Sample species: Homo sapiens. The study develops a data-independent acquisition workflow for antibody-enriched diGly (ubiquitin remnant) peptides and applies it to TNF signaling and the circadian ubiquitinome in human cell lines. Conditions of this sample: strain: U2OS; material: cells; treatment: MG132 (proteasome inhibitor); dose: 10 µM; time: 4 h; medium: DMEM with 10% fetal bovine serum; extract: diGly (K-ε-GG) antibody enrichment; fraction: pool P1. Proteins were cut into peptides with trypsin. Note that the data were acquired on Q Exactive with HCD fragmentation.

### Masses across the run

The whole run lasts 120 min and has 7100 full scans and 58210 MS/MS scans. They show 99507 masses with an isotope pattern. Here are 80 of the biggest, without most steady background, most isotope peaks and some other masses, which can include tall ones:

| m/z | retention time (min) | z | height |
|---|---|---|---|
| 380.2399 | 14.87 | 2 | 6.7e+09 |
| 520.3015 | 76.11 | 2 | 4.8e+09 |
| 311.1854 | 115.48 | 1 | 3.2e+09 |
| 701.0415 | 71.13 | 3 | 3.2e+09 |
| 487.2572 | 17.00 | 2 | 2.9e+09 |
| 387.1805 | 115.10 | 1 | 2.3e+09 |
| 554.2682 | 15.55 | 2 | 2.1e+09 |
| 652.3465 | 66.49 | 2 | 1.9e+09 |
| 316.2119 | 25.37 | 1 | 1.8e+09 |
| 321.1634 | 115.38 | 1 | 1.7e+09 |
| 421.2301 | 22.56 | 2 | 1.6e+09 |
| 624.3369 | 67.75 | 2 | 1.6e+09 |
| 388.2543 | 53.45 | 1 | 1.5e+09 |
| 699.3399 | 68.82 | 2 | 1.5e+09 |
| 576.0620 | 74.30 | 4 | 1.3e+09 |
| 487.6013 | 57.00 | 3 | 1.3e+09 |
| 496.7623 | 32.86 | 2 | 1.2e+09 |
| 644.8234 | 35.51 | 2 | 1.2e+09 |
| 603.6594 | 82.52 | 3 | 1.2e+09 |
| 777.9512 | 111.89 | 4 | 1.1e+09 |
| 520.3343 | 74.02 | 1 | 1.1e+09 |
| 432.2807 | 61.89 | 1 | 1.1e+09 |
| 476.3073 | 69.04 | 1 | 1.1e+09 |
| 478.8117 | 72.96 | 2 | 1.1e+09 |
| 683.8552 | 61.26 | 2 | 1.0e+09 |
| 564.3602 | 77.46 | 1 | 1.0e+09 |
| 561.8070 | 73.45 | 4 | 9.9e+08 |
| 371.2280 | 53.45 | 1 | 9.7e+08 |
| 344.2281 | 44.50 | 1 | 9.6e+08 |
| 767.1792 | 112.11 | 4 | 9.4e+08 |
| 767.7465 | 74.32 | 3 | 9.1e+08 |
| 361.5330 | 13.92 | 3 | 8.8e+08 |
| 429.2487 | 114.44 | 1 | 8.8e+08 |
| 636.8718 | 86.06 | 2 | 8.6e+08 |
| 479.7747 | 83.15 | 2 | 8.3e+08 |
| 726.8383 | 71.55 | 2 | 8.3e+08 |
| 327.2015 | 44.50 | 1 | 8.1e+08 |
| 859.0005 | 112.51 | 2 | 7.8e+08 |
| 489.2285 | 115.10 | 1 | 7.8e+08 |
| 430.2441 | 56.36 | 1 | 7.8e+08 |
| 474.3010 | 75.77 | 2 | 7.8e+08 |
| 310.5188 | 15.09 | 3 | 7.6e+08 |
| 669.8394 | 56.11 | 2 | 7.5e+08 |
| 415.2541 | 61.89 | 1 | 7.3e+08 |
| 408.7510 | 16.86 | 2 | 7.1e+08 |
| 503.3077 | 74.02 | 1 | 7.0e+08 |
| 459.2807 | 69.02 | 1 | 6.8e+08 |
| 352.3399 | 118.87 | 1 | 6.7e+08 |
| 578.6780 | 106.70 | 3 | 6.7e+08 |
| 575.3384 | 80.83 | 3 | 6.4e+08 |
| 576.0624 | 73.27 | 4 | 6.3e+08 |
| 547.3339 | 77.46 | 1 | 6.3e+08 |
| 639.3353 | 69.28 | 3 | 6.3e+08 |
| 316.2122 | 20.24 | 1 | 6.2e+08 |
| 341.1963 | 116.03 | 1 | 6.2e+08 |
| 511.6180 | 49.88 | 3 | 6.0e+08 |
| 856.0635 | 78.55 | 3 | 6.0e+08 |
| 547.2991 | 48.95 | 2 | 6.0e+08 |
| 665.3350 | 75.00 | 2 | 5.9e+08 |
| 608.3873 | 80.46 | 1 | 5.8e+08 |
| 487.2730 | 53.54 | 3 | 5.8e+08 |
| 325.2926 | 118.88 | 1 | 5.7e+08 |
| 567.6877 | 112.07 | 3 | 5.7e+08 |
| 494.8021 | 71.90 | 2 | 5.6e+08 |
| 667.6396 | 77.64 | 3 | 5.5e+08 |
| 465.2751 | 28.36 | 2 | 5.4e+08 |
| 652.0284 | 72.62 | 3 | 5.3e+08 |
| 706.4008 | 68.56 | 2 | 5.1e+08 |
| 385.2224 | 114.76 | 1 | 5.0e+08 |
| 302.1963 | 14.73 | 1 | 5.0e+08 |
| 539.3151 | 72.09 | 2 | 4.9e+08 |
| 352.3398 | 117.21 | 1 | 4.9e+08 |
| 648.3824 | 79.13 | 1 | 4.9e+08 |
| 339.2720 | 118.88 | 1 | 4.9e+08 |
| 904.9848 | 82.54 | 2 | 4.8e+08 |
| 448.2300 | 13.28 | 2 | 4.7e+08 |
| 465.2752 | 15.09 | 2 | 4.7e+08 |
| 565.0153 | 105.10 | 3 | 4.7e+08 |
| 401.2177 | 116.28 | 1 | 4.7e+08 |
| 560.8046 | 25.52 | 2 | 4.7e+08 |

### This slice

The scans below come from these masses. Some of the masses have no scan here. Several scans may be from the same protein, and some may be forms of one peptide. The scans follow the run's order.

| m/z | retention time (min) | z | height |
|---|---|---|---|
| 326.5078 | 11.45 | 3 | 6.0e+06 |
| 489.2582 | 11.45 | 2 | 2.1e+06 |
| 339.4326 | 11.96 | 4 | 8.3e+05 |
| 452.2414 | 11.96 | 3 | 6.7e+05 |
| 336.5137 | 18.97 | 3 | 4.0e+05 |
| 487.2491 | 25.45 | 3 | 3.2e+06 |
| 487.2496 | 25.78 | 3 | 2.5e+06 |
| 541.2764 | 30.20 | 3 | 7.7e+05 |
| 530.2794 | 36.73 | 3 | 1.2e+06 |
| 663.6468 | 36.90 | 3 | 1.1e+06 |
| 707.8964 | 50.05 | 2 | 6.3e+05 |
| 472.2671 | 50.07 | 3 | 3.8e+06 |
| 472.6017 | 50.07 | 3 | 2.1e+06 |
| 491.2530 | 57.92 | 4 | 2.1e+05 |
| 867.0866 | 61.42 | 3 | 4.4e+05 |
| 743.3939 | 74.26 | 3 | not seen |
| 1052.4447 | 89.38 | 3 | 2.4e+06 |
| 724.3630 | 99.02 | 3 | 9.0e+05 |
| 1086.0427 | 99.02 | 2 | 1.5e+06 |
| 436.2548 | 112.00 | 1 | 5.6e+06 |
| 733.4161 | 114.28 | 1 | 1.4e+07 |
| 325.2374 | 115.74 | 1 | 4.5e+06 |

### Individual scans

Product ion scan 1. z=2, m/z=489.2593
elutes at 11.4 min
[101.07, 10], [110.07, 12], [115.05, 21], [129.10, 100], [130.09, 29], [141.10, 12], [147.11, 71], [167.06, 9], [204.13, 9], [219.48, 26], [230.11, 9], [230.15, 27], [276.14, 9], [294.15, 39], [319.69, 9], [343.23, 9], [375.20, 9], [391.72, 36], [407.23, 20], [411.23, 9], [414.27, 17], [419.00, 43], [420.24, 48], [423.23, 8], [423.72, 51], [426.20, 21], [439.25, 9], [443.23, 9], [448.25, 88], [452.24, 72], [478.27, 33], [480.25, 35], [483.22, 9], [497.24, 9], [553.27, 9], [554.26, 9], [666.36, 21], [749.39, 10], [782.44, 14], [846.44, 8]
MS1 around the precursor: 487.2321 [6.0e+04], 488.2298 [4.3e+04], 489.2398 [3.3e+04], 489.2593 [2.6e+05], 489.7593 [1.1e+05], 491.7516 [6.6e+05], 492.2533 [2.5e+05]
Proposed peptides:
#1 QEK[GG]ALM[Oxidation]K - 99%
Source protein: Procathepsin L (CTSL, P07711)
Explained peaks:
[101.07, 10] a1, [110.07, 12] n/a, [115.05, 21] n/a, [129.10, 100] y1-18, [130.09, 29] y1-17, [141.10, 12] n/a, [147.11, 71] y1, [167.06, 9] n/a, [204.13, 9] n/a, [219.48, 26] n/a, [230.11, 9] a2, [230.15, 27] y2-64, [276.14, 9] y2-18, [294.15, 39] y2, [319.69, 9] n/a, [343.23, 9] y3-64, [375.20, 9] n/a, [391.72, 36] n/a, [407.23, 20] y3, [411.23, 9] n/a, [414.27, 17] y4-64, [419.00, 43] n/a, [420.24, 48] n/a, [423.23, 8] n/a, [423.72, 51] n/a, [426.20, 21] n/a, [439.25, 9] n/a, [443.23, 9] n/a, [448.25, 88] n/a, [452.24, 72] n/a, [478.27, 33] y4, [480.25, 35] precursor-18^2, [483.22, 9] b3-17, [497.24, 9] n/a, [553.27, 9] b4-18, [554.26, 9] b4-17, [666.36, 21] b5-18, [749.39, 10] n/a, [782.44, 14] n/a, [846.44, 8] n/a

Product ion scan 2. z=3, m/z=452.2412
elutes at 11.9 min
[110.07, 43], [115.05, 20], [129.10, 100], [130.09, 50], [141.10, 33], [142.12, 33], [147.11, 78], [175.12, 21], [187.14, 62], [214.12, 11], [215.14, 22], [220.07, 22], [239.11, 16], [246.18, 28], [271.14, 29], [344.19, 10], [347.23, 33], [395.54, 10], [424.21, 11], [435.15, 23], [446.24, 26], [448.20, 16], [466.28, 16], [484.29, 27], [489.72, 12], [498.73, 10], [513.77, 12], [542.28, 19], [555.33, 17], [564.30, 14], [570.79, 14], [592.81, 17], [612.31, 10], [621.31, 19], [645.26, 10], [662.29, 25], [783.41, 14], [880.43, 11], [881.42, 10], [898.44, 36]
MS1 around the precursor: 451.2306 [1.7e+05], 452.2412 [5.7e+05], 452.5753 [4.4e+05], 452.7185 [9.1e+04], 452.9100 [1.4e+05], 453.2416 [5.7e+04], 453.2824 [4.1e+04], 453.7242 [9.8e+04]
Proposed peptides:
#1 ITK[GG]DNNAHTVK - 99%
Source protein: Exportin-6 (XPO6, Q96QU8)
Explained peaks:
[110.07, 43] immonium H, [115.05, 20] n/a, [129.10, 100] y1-18, [130.09, 50] y1-17, [141.10, 33] n/a, [142.12, 33] n/a, [147.11, 78] y1, [175.12, 21] n/a, [187.14, 62] a2, [214.12, 11] n/a, [215.14, 22] b2, [220.07, 22] n/a, [239.11, 16] internal-HT, [246.18, 28] y2, [271.14, 29] n/a, [344.19, 10] internal-TK[GG], [347.23, 33] y3, [395.54, 10] n/a, [424.21, 11] n/a, [435.15, 23] n/a, [446.24, 26] precursor-18^3, [448.20, 16] n/a, [466.28, 16] y4-18, [484.29, 27] y4, [489.72, 12] n/a, [498.73, 10] n/a, [513.77, 12] n/a, [542.28, 19] n/a, [555.33, 17] y5, [564.30, 14] n/a, [570.79, 14] y9^2, [592.81, 17] n/a, [612.31, 10] y10-18^2, [621.31, 19] y10^2, [645.26, 10] n/a, [662.29, 25] n/a, [783.41, 14] y7, [880.43, 11] y8-18, [881.42, 10] y8-17, [898.44, 36] y8

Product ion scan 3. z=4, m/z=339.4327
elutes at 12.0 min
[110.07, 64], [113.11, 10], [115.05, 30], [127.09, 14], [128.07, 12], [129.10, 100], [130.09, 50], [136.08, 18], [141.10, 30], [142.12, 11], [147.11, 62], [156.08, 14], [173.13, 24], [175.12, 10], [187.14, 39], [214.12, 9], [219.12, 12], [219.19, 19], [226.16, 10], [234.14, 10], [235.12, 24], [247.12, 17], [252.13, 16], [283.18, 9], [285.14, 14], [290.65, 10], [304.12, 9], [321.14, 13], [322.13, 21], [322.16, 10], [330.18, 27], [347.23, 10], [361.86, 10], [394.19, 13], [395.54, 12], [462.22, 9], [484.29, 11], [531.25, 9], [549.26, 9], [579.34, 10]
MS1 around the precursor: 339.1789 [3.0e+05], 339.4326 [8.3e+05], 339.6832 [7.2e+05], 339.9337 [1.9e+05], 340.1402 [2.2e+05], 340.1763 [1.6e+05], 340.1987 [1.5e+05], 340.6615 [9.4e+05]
The same neutral mass as scan 2, in a different charge state and at about the same time. The peaks in common include scan 2's y1, y3 and y4.
Proposed peptides:
#1 ITK[GG]DNNAHTVK - 90%
Source protein: Exportin-6 (XPO6, Q96QU8)
Explained peaks:
[110.07, 64] immonium H, [113.11, 10] n/a, [115.05, 30] n/a, [127.09, 14] n/a, [128.07, 12] n/a, [129.10, 100] y1-18, [130.09, 50] y1-17, [136.08, 18] n/a, [141.10, 30] n/a, [142.12, 11] n/a, [147.11, 62] y1, [156.08, 14] n/a, [173.13, 24] n/a, [175.12, 10] n/a, [187.14, 39] a2, [214.12, 9] n/a, [219.12, 12] n/a, [219.19, 19] n/a, [226.16, 10] n/a, [234.14, 10] n/a, [235.12, 24] n/a, [247.12, 17] n/a, [252.13, 16] n/a, [283.18, 9] n/a, [285.14, 14] n/a, [290.65, 10] n/a, [304.12, 9] n/a, [321.14, 13] n/a, [322.13, 21] n/a, [322.16, 10] n/a, [330.18, 27] n/a, [347.23, 10] y3, [361.86, 10] n/a, [394.19, 13] n/a, [395.54, 12] n/a, [462.22, 9] n/a, [484.29, 11] y4, [531.25, 9] n/a, [549.26, 9] n/a, [579.34, 10] n/a

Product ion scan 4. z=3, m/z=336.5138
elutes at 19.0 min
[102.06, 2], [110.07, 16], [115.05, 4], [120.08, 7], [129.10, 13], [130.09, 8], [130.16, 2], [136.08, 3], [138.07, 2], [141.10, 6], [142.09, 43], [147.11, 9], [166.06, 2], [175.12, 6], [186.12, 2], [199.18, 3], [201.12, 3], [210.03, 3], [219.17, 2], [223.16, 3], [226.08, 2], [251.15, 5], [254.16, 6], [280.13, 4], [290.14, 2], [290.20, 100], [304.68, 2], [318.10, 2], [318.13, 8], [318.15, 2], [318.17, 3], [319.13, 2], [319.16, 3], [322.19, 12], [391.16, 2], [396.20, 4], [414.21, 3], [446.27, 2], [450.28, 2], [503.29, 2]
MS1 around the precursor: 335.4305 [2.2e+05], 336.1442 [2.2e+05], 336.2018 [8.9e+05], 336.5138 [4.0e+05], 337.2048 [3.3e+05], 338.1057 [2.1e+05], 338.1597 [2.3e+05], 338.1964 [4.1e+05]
Proposed peptides: no confident match

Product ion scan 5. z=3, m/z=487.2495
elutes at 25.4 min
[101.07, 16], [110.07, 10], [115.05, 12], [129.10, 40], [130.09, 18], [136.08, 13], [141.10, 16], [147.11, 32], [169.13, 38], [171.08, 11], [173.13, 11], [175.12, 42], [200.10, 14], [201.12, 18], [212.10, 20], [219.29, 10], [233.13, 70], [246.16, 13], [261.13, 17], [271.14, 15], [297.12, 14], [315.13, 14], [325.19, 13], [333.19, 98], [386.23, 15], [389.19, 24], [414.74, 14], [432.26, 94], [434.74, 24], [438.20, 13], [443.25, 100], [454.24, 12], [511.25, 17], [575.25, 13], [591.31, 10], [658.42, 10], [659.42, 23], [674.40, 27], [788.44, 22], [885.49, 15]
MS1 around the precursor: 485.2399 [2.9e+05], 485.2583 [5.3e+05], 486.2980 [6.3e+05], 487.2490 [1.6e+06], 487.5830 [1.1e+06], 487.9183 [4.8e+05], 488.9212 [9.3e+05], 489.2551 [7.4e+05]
Proposed peptides:
#1 M[Oxidation]LQADPNK[GG]VSAR - 99%
Source protein: RNA-splicing ligase RtcB homolog (RTCB, Q9Y3I0)
Explained peaks:
[101.07, 16] immonium Q, [110.07, 10] n/a, [115.05, 12] n/a, [129.10, 40] n/a, [130.09, 18] n/a, [136.08, 13] n/a, [141.10, 16] n/a, [147.11, 32] n/a, [169.13, 38] n/a, [171.08, 11] n/a, [173.13, 11] n/a, [175.12, 42] y1, [200.10, 14] internal-QA, [201.12, 18] n/a, [212.10, 20] internal-PN, [219.29, 10] n/a, [233.13, 70] a2, [246.16, 13] y2, [261.13, 17] b2, [271.14, 15] n/a, [297.12, 14] n/a, [315.13, 14] internal-QAD, [325.19, 13] b3-64, [333.19, 98] y3, [386.23, 15] n/a, [389.19, 24] b3, [414.74, 14] n/a, [432.26, 94] y4, [434.74, 24] y7-17^2, [438.20, 13] n/a, [443.25, 100] y7^2, [454.24, 12] internal-PNK[GG], [511.25, 17] b5-64, [575.25, 13] b5, [591.31, 10] y10-18^2, [658.42, 10] n/a, [659.42, 23] n/a, [674.40, 27] y5, [788.44, 22] y6, [885.49, 15] y7

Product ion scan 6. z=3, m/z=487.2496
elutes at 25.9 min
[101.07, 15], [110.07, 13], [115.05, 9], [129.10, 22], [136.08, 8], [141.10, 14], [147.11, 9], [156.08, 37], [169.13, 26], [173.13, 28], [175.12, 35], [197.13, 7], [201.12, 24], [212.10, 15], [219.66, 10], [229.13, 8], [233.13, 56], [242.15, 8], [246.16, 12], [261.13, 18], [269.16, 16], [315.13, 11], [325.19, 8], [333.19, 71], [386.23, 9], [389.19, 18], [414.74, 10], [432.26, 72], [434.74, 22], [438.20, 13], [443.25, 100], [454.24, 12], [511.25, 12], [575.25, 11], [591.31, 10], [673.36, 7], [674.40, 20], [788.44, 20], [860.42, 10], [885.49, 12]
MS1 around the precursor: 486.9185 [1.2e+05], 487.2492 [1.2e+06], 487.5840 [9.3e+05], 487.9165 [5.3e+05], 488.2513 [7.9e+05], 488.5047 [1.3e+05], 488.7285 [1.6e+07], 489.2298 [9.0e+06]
Same precursor as scan 5. Recurring here: that scan's y1, y2, y3, y4, y5, y6, y7 and y7^2.
Proposed peptides:
#1 M[Oxidation]LQADPNK[GG]VSAR - 99%
Source protein: RNA-splicing ligase RtcB homolog (RTCB, Q9Y3I0)
Explained peaks:
[101.07, 15] immonium Q, [110.07, 13] n/a, [115.05, 9] n/a, [129.10, 22] n/a, [136.08, 8] n/a, [141.10, 14] n/a, [147.11, 9] n/a, [156.08, 37] n/a, [169.13, 26] n/a, [173.13, 28] n/a, [175.12, 35] y1, [197.13, 7] b2-64, [201.12, 24] n/a, [212.10, 15] internal-PN, [219.66, 10] n/a, [229.13, 8] y2-17, [233.13, 56] a2, [242.15, 8] internal-LQ, [246.16, 12] y2, [261.13, 18] b2, [269.16, 16] n/a, [315.13, 11] internal-QAD, [325.19, 8] b3-64, [333.19, 71] y3, [386.23, 9] n/a, [389.19, 18] b3, [414.74, 10] n/a, [432.26, 72] y4, [434.74, 22] y7-17^2, [438.20, 13] n/a, [443.25, 100] y7^2, [454.24, 12] internal-PNK[GG], [511.25, 12] b5-64, [575.25, 11] b5, [591.31, 10] y10-18^2, [673.36, 7] n/a, [674.40, 20] y5, [788.44, 20] y6, [860.42, 10] n/a, [885.49, 12] y7

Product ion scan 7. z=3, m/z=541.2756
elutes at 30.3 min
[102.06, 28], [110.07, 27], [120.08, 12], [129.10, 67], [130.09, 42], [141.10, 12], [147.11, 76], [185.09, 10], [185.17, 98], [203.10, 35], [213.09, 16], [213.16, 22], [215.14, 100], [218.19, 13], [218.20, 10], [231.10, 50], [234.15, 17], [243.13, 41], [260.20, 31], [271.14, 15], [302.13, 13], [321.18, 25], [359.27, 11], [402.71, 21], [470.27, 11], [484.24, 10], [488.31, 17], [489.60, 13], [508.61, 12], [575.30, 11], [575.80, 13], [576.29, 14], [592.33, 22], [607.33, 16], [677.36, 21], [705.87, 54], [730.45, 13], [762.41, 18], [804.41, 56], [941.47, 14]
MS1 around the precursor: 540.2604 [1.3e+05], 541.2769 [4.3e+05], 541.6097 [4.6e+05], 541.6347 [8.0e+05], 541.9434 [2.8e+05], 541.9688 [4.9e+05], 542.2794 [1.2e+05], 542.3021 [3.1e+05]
Proposed peptides:
#1 LETEASNM[Oxidation]K[GG]EVLK - 99%
Source protein: Adenomatous polyposis coli protein (APC, P25054)
Explained peaks:
[102.06, 28] immonium E, [110.07, 27] n/a, [120.08, 12] n/a, [129.10, 67] y1-18, [130.09, 42] y1-17, [141.10, 12] n/a, [147.11, 76] y1, [185.09, 10] n/a, [185.17, 98] n/a, [203.10, 35] n/a, [213.09, 16] n/a, [213.16, 22] n/a, [215.14, 100] a2, [218.19, 13] n/a, [218.20, 10] n/a, [231.10, 50] n/a, [234.15, 17] n/a, [243.13, 41] b2, [260.20, 31] y2, [271.14, 15] n/a, [302.13, 13] internal-TEA, [321.18, 25] n/a, [359.27, 11] y3, [402.71, 21] n/a, [470.27, 11] n/a, [484.24, 10] n/a, [488.31, 17] y4, [489.60, 13] n/a, [508.61, 12] n/a, [575.30, 11] y9^2, [575.80, 13] y9^2 isotope, [576.29, 14] n/a, [592.33, 22] n/a, [607.33, 16] n/a, [677.36, 21] n/a, [705.87, 54] n/a, [730.45, 13] y5, [762.41, 18] n/a, [804.41, 56] n/a, [941.47, 14] n/a

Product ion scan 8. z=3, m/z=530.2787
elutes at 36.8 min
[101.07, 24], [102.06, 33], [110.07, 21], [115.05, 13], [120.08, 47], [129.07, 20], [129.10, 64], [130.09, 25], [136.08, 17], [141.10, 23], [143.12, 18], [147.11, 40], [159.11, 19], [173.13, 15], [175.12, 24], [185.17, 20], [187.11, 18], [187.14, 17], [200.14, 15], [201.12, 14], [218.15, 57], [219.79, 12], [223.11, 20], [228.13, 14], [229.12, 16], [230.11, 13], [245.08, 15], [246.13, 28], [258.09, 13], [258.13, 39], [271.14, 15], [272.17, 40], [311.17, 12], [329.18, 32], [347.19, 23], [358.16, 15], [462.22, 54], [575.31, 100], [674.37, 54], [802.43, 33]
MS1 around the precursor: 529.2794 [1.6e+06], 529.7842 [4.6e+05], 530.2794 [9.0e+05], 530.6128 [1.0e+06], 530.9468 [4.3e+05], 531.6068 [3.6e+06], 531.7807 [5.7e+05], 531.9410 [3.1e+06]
Proposed peptides:
#1 VSK[GG]TGAEGAVLDEAK - 99%
Source protein: Kinesin-1 heavy chain (KIF5B, P33176) (or a close relative)
Explained peaks:
[101.07, 24] internal-GA-28, [102.06, 33] immonium E, [110.07, 21] n/a, [115.05, 13] n/a, [120.08, 47] n/a, [129.07, 20] internal-GA, [129.10, 64] y1-18, [130.09, 25] y1-17, [136.08, 17] n/a, [141.10, 23] n/a, [143.12, 18] n/a, [147.11, 40] y1, [159.11, 19] a2, [173.13, 15] n/a, [175.12, 24] n/a, [185.17, 20] n/a, [187.11, 18] b2, [187.14, 17] n/a, [200.14, 15] y2-18, [201.12, 14] y2-17, [218.15, 57] y2, [219.79, 12] n/a, [223.11, 20] n/a, [228.13, 14] internal-GAV, [229.12, 16] internal-LD, [230.11, 13] internal-TGA, [245.08, 15] internal-DE, [246.13, 28] n/a, [258.09, 13] n/a, [258.13, 39] n/a, [271.14, 15] n/a, [272.17, 40] n/a, [311.17, 12] n/a, [329.18, 32] y3-18, [347.19, 23] y3, [358.16, 15] internal-LDE, [462.22, 54] y4, [575.31, 100] y5, [674.37, 54] y6, [802.43, 33] y8

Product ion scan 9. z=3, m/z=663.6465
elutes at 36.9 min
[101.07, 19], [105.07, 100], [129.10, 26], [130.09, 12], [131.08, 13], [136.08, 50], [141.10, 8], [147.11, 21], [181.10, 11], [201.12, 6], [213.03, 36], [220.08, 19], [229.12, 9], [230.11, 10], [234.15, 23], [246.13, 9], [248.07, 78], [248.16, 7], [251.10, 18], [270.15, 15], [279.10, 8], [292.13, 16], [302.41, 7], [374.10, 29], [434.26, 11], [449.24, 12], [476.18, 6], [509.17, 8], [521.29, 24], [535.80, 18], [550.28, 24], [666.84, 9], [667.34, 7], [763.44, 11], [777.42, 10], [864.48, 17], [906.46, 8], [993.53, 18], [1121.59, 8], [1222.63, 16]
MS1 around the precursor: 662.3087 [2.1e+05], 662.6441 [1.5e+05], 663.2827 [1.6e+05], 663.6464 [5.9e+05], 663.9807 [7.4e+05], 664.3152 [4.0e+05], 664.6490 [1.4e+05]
Proposed peptides:
#1 SC[Carbamidomethyl]LDYQTQETK[GG]SSLSK - 99%
Source protein: A-kinase anchor protein 10, mitochondrial (AKAP10, O43572)
Explained peaks:
[101.07, 19] immonium Q, [105.07, 100] n/a, [129.10, 26] y1-18, [130.09, 12] y1-17, [131.08, 13] n/a, [136.08, 50] immonium Y, [141.10, 8] n/a, [147.11, 21] y1, [181.10, 11] n/a, [201.12, 6] internal-SL, [213.03, 36] n/a, [220.08, 19] a2, [229.12, 9] internal-LD, [230.11, 10] internal-QT, [234.15, 23] y2, [246.13, 9] n/a, [248.07, 78] b2, [248.16, 7] n/a, [251.10, 18] internal-DY-28, [270.15, 15] n/a, [279.10, 8] internal-DY, [292.13, 16] internal-YQ, [302.41, 7] n/a, [374.10, 29] n/a, [434.26, 11] y4, [449.24, 12] n/a, [476.18, 6] b4, [509.17, 8] n/a, [521.29, 24] y5, [535.80, 18] n/a, [550.28, 24] n/a, [666.84, 9] y11-18^2, [667.34, 7] y11-17^2, [763.44, 11] y6, [777.42, 10] n/a, [864.48, 17] y7, [906.46, 8] n/a, [993.53, 18] y8, [1121.59, 8] y9, [1222.63, 16] y10

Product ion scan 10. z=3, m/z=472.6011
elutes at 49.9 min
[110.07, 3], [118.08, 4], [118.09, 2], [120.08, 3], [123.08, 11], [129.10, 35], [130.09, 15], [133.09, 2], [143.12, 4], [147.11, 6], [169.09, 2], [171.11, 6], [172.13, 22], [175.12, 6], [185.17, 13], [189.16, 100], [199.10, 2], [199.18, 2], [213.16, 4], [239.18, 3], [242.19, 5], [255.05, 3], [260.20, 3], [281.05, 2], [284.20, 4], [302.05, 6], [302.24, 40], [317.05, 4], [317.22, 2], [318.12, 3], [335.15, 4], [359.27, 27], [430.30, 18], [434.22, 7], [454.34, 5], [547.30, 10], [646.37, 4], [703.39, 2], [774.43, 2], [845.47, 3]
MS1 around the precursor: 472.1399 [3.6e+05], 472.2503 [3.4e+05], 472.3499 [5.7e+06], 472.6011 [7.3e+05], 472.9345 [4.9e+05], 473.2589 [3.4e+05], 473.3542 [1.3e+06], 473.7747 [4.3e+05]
Proposed peptides:
#1 LVDK[GG]AQVLVC[Carbamidomethyl]R as its M+1 isotope - 90%
Source protein: Exportin-6 (XPO6, Q96QU8)
Explained peaks:
[110.07, 3] n/a, [118.08, 4] n/a, [118.09, 2] n/a, [120.08, 3] n/a, [123.08, 11] n/a, [129.10, 35] n/a, [130.09, 15] n/a, [133.09, 2] n/a, [143.12, 4] n/a, [147.11, 6] n/a, [169.09, 2] n/a, [171.11, 6] n/a, [172.13, 22] n/a, [175.12, 6] y1, [185.17, 13] a2, [189.16, 100] n/a, [199.10, 2] n/a, [199.18, 2] n/a, [213.16, 4] b2, [239.18, 3] n/a, [242.19, 5] n/a, [255.05, 3] n/a, [260.20, 3] n/a, [281.05, 2] n/a, [284.20, 4] n/a, [302.05, 6] n/a, [302.24, 40] n/a, [317.05, 4] n/a, [317.22, 2] n/a, [318.12, 3] y2-17, [335.15, 4] y2, [359.27, 27] n/a, [430.30, 18] n/a, [434.22, 7] y3, [454.34, 5] n/a, [547.30, 10] y4, [646.37, 4] y5, [703.39, 2] n/a, [774.43, 2] y6, [845.47, 3] y7

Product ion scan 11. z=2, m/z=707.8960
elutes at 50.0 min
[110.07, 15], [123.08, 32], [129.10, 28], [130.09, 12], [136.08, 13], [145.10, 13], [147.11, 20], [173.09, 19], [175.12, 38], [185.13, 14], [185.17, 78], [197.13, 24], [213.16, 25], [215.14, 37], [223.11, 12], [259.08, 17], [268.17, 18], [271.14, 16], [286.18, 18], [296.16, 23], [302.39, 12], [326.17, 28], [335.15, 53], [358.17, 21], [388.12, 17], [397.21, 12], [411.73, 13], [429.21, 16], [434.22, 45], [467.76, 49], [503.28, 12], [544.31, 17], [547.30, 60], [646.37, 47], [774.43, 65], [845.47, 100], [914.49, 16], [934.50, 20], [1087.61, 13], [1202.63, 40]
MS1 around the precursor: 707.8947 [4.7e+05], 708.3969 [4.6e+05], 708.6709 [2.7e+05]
Proposed peptides:
#1 LVDK[GG]AQVLVC[Carbamidomethyl]R - 99%
Source protein: Exportin-6 (XPO6, Q96QU8)
Explained peaks:
[110.07, 15] n/a, [123.08, 32] n/a, [129.10, 28] n/a, [130.09, 12] n/a, [136.08, 13] n/a, [145.10, 13] n/a, [147.11, 20] n/a, [173.09, 19] n/a, [175.12, 38] y1, [185.13, 14] n/a, [185.17, 78] a2, [197.13, 24] n/a, [213.16, 25] b2, [215.14, 37] n/a, [223.11, 12] n/a, [259.08, 17] n/a, [268.17, 18] n/a, [271.14, 16] n/a, [286.18, 18] n/a, [296.16, 23] n/a, [302.39, 12] n/a, [326.17, 28] n/a, [335.15, 53] y2, [358.17, 21] internal-DK[GG], [388.12, 17] n/a, [397.21, 12] n/a, [411.73, 13] n/a, [429.21, 16] internal-DK[GG]A, [434.22, 45] y3, [467.76, 49] n/a, [503.28, 12] n/a, [544.31, 17] y8^2, [547.30, 60] y4, [646.37, 47] y5, [774.43, 65] y6, [845.47, 100] y7, [914.49, 16] n/a, [934.50, 20] n/a, [1087.61, 13] y8, [1202.63, 40] y9

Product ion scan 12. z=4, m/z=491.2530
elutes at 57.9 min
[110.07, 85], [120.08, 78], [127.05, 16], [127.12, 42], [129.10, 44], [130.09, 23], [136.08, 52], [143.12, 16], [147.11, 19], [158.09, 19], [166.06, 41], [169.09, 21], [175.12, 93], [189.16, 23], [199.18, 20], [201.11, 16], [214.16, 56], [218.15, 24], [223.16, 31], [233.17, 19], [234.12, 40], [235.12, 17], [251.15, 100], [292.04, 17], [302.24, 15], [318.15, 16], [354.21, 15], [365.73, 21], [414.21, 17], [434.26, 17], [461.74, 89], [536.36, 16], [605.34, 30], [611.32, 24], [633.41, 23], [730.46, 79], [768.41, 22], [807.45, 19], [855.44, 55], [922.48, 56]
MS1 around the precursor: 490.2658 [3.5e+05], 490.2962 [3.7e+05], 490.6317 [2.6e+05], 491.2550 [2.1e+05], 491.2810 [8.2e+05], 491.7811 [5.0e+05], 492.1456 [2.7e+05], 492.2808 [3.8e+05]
Proposed peptides:
#1 GDFIQVGSAYEQHK[GG]IR - 60%
Source protein: Inositol 1,4,5-trisphosphate receptor-interacting protein-like 2 (ITPRIPL2, Q3MIP1), if the peptide is right
Explained peaks:
[110.07, 85] immonium H, [120.08, 78] immonium F, [127.05, 16] n/a, [127.12, 42] n/a, [129.10, 44] n/a, [130.09, 23] n/a, [136.08, 52] immonium Y, [143.12, 16] n/a, [147.11, 19] n/a, [158.09, 19] y1-17, [166.06, 41] n/a, [169.09, 21] n/a, [175.12, 93] y1, [189.16, 23] n/a, [199.18, 20] n/a, [201.11, 16] n/a, [214.16, 56] n/a, [218.15, 24] n/a, [223.16, 31] n/a, [233.17, 19] n/a, [234.12, 40] n/a, [235.12, 17] n/a, [251.15, 100] n/a, [292.04, 17] n/a, [302.24, 15] n/a, [318.15, 16] n/a, [354.21, 15] n/a, [365.73, 21] n/a, [414.21, 17] n/a, [434.26, 17] n/a, [461.74, 89] n/a, [536.36, 16] n/a, [605.34, 30] n/a, [611.32, 24] n/a, [633.41, 23] n/a, [730.46, 79] n/a, [768.41, 22] n/a, [807.45, 19] n/a, [855.44, 55] n/a, [922.48, 56] n/a

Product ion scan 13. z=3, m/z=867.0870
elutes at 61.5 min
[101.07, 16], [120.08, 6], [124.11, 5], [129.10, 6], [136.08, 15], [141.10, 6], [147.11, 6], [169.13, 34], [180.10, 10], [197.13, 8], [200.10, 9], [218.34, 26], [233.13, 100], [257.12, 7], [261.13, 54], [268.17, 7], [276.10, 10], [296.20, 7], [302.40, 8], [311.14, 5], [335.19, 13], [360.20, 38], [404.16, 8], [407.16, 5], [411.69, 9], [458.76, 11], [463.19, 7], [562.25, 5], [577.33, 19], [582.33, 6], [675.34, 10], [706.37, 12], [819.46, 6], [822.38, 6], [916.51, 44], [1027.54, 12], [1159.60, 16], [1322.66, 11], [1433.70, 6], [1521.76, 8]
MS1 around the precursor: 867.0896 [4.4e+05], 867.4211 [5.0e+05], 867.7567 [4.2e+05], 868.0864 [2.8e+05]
Proposed peptides:
#1 M[Oxidation]IVSDIM[Oxidation]QQAQYDQPLEK[GG]STK - 99%
Source protein: A-kinase anchor protein 10, mitochondrial (AKAP10, O43572)
Explained peaks:
[101.07, 16] immonium Q, [120.08, 6] n/a, [124.11, 5] n/a, [129.10, 6] y1-18, [136.08, 15] immonium Y, [141.10, 6] n/a, [147.11, 6] y1, [169.13, 34] n/a, [180.10, 10] n/a, [197.13, 8] b2-64, [200.10, 9] internal-QA, [218.34, 26] n/a, [233.13, 100] a2, [257.12, 7] internal-QQ, [261.13, 54] b2, [268.17, 7] n/a, [276.10, 10] internal-M[Oxidation]Q, [296.20, 7] b3-64, [302.40, 8] n/a, [311.14, 5] n/a, [335.19, 13] y3, [360.20, 38] b3, [404.16, 8] internal-M[Oxidation]QQ, [407.16, 5] internal-QYD, [411.69, 9] n/a, [458.76, 11] y7^2, [463.19, 7] internal-SDIM[Oxidation], [562.25, 5] b5, [577.33, 19] y4, [582.33, 6] internal-PLEK[GG], [675.34, 10] b6, [706.37, 12] y5, [819.46, 6] y6, [822.38, 6] b7, [916.51, 44] y7, [1027.54, 12] y8-17, [1159.60, 16] y9, [1322.66, 11] y10, [1433.70, 6] y11-17, [1521.76, 8] y12

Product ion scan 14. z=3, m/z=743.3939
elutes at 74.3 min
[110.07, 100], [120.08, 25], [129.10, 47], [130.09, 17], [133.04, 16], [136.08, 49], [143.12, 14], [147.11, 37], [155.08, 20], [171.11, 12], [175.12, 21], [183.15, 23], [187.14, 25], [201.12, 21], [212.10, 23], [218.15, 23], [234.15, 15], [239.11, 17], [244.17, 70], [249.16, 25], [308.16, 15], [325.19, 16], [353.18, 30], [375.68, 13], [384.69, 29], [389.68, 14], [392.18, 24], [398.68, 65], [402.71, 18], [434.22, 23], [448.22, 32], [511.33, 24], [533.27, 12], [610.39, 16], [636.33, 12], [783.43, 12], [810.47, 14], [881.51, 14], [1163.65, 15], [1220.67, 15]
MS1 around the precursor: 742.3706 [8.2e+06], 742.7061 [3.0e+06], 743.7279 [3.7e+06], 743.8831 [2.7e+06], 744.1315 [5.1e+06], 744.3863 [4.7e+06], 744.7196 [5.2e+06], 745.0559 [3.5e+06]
Proposed peptides:
#1 HTLFHC[Carbamidomethyl]VLGPGGAAAEVGPLPK - 99%
Source protein: Inositol 1,4,5-trisphosphate receptor-interacting protein-like 2 (ITPRIPL2, Q3MIP1)
Explained peaks:
[110.07, 100] immonium H, [120.08, 25] immonium F, [129.10, 47] y1-18, [130.09, 17] y1-17, [133.04, 16] immonium C(cam), [136.08, 49] n/a, [143.12, 14] internal-LG-28, [147.11, 37] y1, [155.08, 20] internal-GP, [171.11, 12] internal-LG, [175.12, 21] n/a, [183.15, 23] n/a, [187.14, 25] n/a, [201.12, 21] n/a, [212.10, 23] internal-GPG, [218.15, 23] n/a, [234.15, 15] n/a, [239.11, 17] b2, [244.17, 70] y2, [249.16, 25] n/a, [308.16, 15] n/a, [325.19, 16] internal-LGPG, [353.18, 30] n/a, [375.68, 13] n/a, [384.69, 29] n/a, [389.68, 14] b6-18^2, [392.18, 24] n/a, [398.68, 65] b6^2, [402.71, 18] n/a, [434.22, 23] n/a, [448.22, 32] b7^2, [511.33, 24] y5, [533.27, 12] b9^2, [610.39, 16] y6, [636.33, 12] b5, [783.43, 12] n/a, [810.47, 14] y8, [881.51, 14] y9, [1163.65, 15] y13, [1220.67, 15] y14

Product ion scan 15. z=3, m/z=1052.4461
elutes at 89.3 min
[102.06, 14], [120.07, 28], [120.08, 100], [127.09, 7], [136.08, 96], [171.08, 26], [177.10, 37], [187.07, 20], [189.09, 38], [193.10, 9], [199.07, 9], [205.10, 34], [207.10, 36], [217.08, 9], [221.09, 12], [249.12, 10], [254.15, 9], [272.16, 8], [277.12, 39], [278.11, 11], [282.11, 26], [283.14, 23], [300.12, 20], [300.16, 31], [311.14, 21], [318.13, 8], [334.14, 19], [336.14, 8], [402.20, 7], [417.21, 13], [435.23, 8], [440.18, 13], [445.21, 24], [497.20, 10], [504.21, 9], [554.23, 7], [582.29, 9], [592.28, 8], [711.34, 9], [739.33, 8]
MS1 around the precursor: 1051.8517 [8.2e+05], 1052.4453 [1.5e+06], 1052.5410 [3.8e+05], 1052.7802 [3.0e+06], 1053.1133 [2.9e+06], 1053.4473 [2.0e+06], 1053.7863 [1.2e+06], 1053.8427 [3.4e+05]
Proposed peptides:
#1 EGIYFEPDC[Carbamidomethyl]SSEDM[Oxidation]DHGVLVVGYGFEST - 55%
Source protein: Procathepsin L (CTSL, P07711), if the peptide is right
Explained peaks:
[102.06, 14] a1, [120.07, 28] y1, [120.08, 100] immonium F, [127.09, 7] n/a, [136.08, 96] immonium Y, [171.08, 26] n/a, [177.10, 37] internal-GF-28, [187.07, 20] b2, [189.09, 38] y2-18, [193.10, 9] internal-GY-28, [199.07, 9] internal-SE-18, [205.10, 34] internal-GF, [207.10, 36] y2, [217.08, 9] internal-SE, [221.09, 12] internal-GY, [249.12, 10] internal-FE-28, [254.15, 9] n/a, [272.16, 8] a3, [277.12, 39] internal-FE, [278.11, 11] internal-GYG, [282.11, 26] n/a, [283.14, 23] internal-YF-28, [300.12, 20] n/a, [300.16, 31] b3, [311.14, 21] internal-YF, [318.13, 8] y3-18, [334.14, 19] internal-GFE, [336.14, 8] y3, [402.20, 7] n/a, [417.21, 13] n/a, [435.23, 8] n/a, [440.18, 13] internal-YFE, [445.21, 24] b4-18, [497.20, 10] internal-YGFE, [504.21, 9] n/a, [554.23, 7] n/a, [582.29, 9] n/a, [592.28, 8] b5-18, [711.34, 9] a6, [739.33, 8] b6

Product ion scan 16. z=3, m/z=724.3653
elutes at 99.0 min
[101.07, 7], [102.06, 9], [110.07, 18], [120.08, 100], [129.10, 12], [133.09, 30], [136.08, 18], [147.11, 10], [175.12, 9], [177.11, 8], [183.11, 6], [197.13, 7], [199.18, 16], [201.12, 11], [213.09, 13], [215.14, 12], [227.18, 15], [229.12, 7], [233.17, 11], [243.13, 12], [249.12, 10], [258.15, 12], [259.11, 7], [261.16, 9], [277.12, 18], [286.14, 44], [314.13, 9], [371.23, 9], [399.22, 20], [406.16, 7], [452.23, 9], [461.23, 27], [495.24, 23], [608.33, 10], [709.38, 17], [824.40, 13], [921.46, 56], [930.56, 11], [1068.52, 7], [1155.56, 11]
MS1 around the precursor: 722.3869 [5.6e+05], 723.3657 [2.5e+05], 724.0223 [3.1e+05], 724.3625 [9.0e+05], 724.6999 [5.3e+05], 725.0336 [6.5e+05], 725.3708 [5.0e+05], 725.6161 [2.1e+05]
Proposed peptides:
#1 GDLLIEFEVSFPDTISSSSK - 99%
Source protein: DnaJ homolog subfamily B member 4 (DNAJB4, Q9UDY4)
Explained peaks:
[101.07, 7] n/a, [102.06, 9] immonium E, [110.07, 18] n/a, [120.08, 100] immonium F, [129.10, 12] y1-18, [133.09, 30] n/a, [136.08, 18] n/a, [147.11, 10] y1, [175.12, 9] n/a, [177.11, 8] n/a, [183.11, 6] internal-IS-18, [197.13, 7] internal-TI-18, [199.18, 16] internal-LL-28, [201.12, 11] internal-IS, [213.09, 13] internal-PD, [215.14, 12] internal-TI, [227.18, 15] internal-LL, [229.12, 7] internal-DL, [233.17, 11] n/a, [243.13, 12] internal-IE, [249.12, 10] internal-EF-28, [258.15, 12] a3, [259.11, 7] internal-EF-18, [261.16, 9] n/a, [277.12, 18] internal-EF, [286.14, 44] b3, [314.13, 9] internal-PDT, [371.23, 9] a4, [399.22, 20] b4, [406.16, 7] internal-EFE, [452.23, 9] y9-18^2, [461.23, 27] y9^2, [495.24, 23] y5, [608.33, 10] y6, [709.38, 17] y7, [824.40, 13] y8, [921.46, 56] y9, [930.56, 11] n/a, [1068.52, 7] y10, [1155.56, 11] y11

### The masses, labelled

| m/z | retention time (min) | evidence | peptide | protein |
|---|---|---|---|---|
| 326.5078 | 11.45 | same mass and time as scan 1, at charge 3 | QEK[GG]ALM[Oxidation]K | CTSL |
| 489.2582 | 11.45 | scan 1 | QEK[GG]ALM[Oxidation]K | CTSL |
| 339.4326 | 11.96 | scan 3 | ITK[GG]DNNAHTVK | XPO6 |
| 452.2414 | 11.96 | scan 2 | ITK[GG]DNNAHTVK | XPO6 |
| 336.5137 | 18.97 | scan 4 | no label | - |
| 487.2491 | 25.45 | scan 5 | M[Oxidation]LQADPNK[GG]VSAR | RTCB |
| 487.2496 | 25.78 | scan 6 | M[Oxidation]LQADPNK[GG]VSAR | RTCB |
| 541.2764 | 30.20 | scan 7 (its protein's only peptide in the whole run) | LETEASNM[Oxidation]K[GG]EVLK | APC (rests on one peptide) |
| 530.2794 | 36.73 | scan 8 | VSK[GG]TGAEGAVLDEAK | KIF5B (or a close relative) |
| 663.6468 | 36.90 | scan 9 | SC[Carbamidomethyl]LDYQTQETK[GG]SSLSK | AKAP10 |
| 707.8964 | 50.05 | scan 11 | LVDK[GG]AQVLVC[Carbamidomethyl]R | XPO6 |
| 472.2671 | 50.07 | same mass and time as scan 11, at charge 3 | LVDK[GG]AQVLVC[Carbamidomethyl]R | XPO6 |
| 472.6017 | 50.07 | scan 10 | LVDK[GG]AQVLVC[Carbamidomethyl]R as its M+1 isotope | XPO6 |
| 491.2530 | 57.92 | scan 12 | GDFIQVGSAYEQHK[GG]IR (uncertain) | ITPRIPL2, if the peptide is right |
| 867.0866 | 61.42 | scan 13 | M[Oxidation]IVSDIM[Oxidation]QQAQYDQPLEK[GG]STK | AKAP10 |
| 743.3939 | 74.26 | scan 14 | HTLFHC[Carbamidomethyl]VLGPGGAAAEVGPLPK | ITPRIPL2 |
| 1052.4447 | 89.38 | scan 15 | EGIYFEPDC[Carbamidomethyl]SSEDM[Oxidation]DHGVLVVGYGFEST (uncertain) | CTSL, if the peptide is right |
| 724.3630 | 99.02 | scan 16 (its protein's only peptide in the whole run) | GDLLIEFEVSFPDTISSSSK | DNAJB4 (rests on one peptide) |
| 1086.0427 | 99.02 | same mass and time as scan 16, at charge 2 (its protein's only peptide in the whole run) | GDLLIEFEVSFPDTISSSSK | DNAJB4 (rests on one peptide) |
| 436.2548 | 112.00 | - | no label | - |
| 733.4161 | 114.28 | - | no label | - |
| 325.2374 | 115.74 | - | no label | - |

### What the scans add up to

- Scans 2, 3, 10 and 11: 2 peptides of Exportin-6 (XPO6, Q96QU8). These scans cover residues 347-357 and 714-724 of its 1125 residues.
- Scans 9 and 13: 2 peptides of A-kinase anchor protein 10, mitochondrial (AKAP10, O43572). These scans cover residues 109-124 and 641-661 of its 662 residues.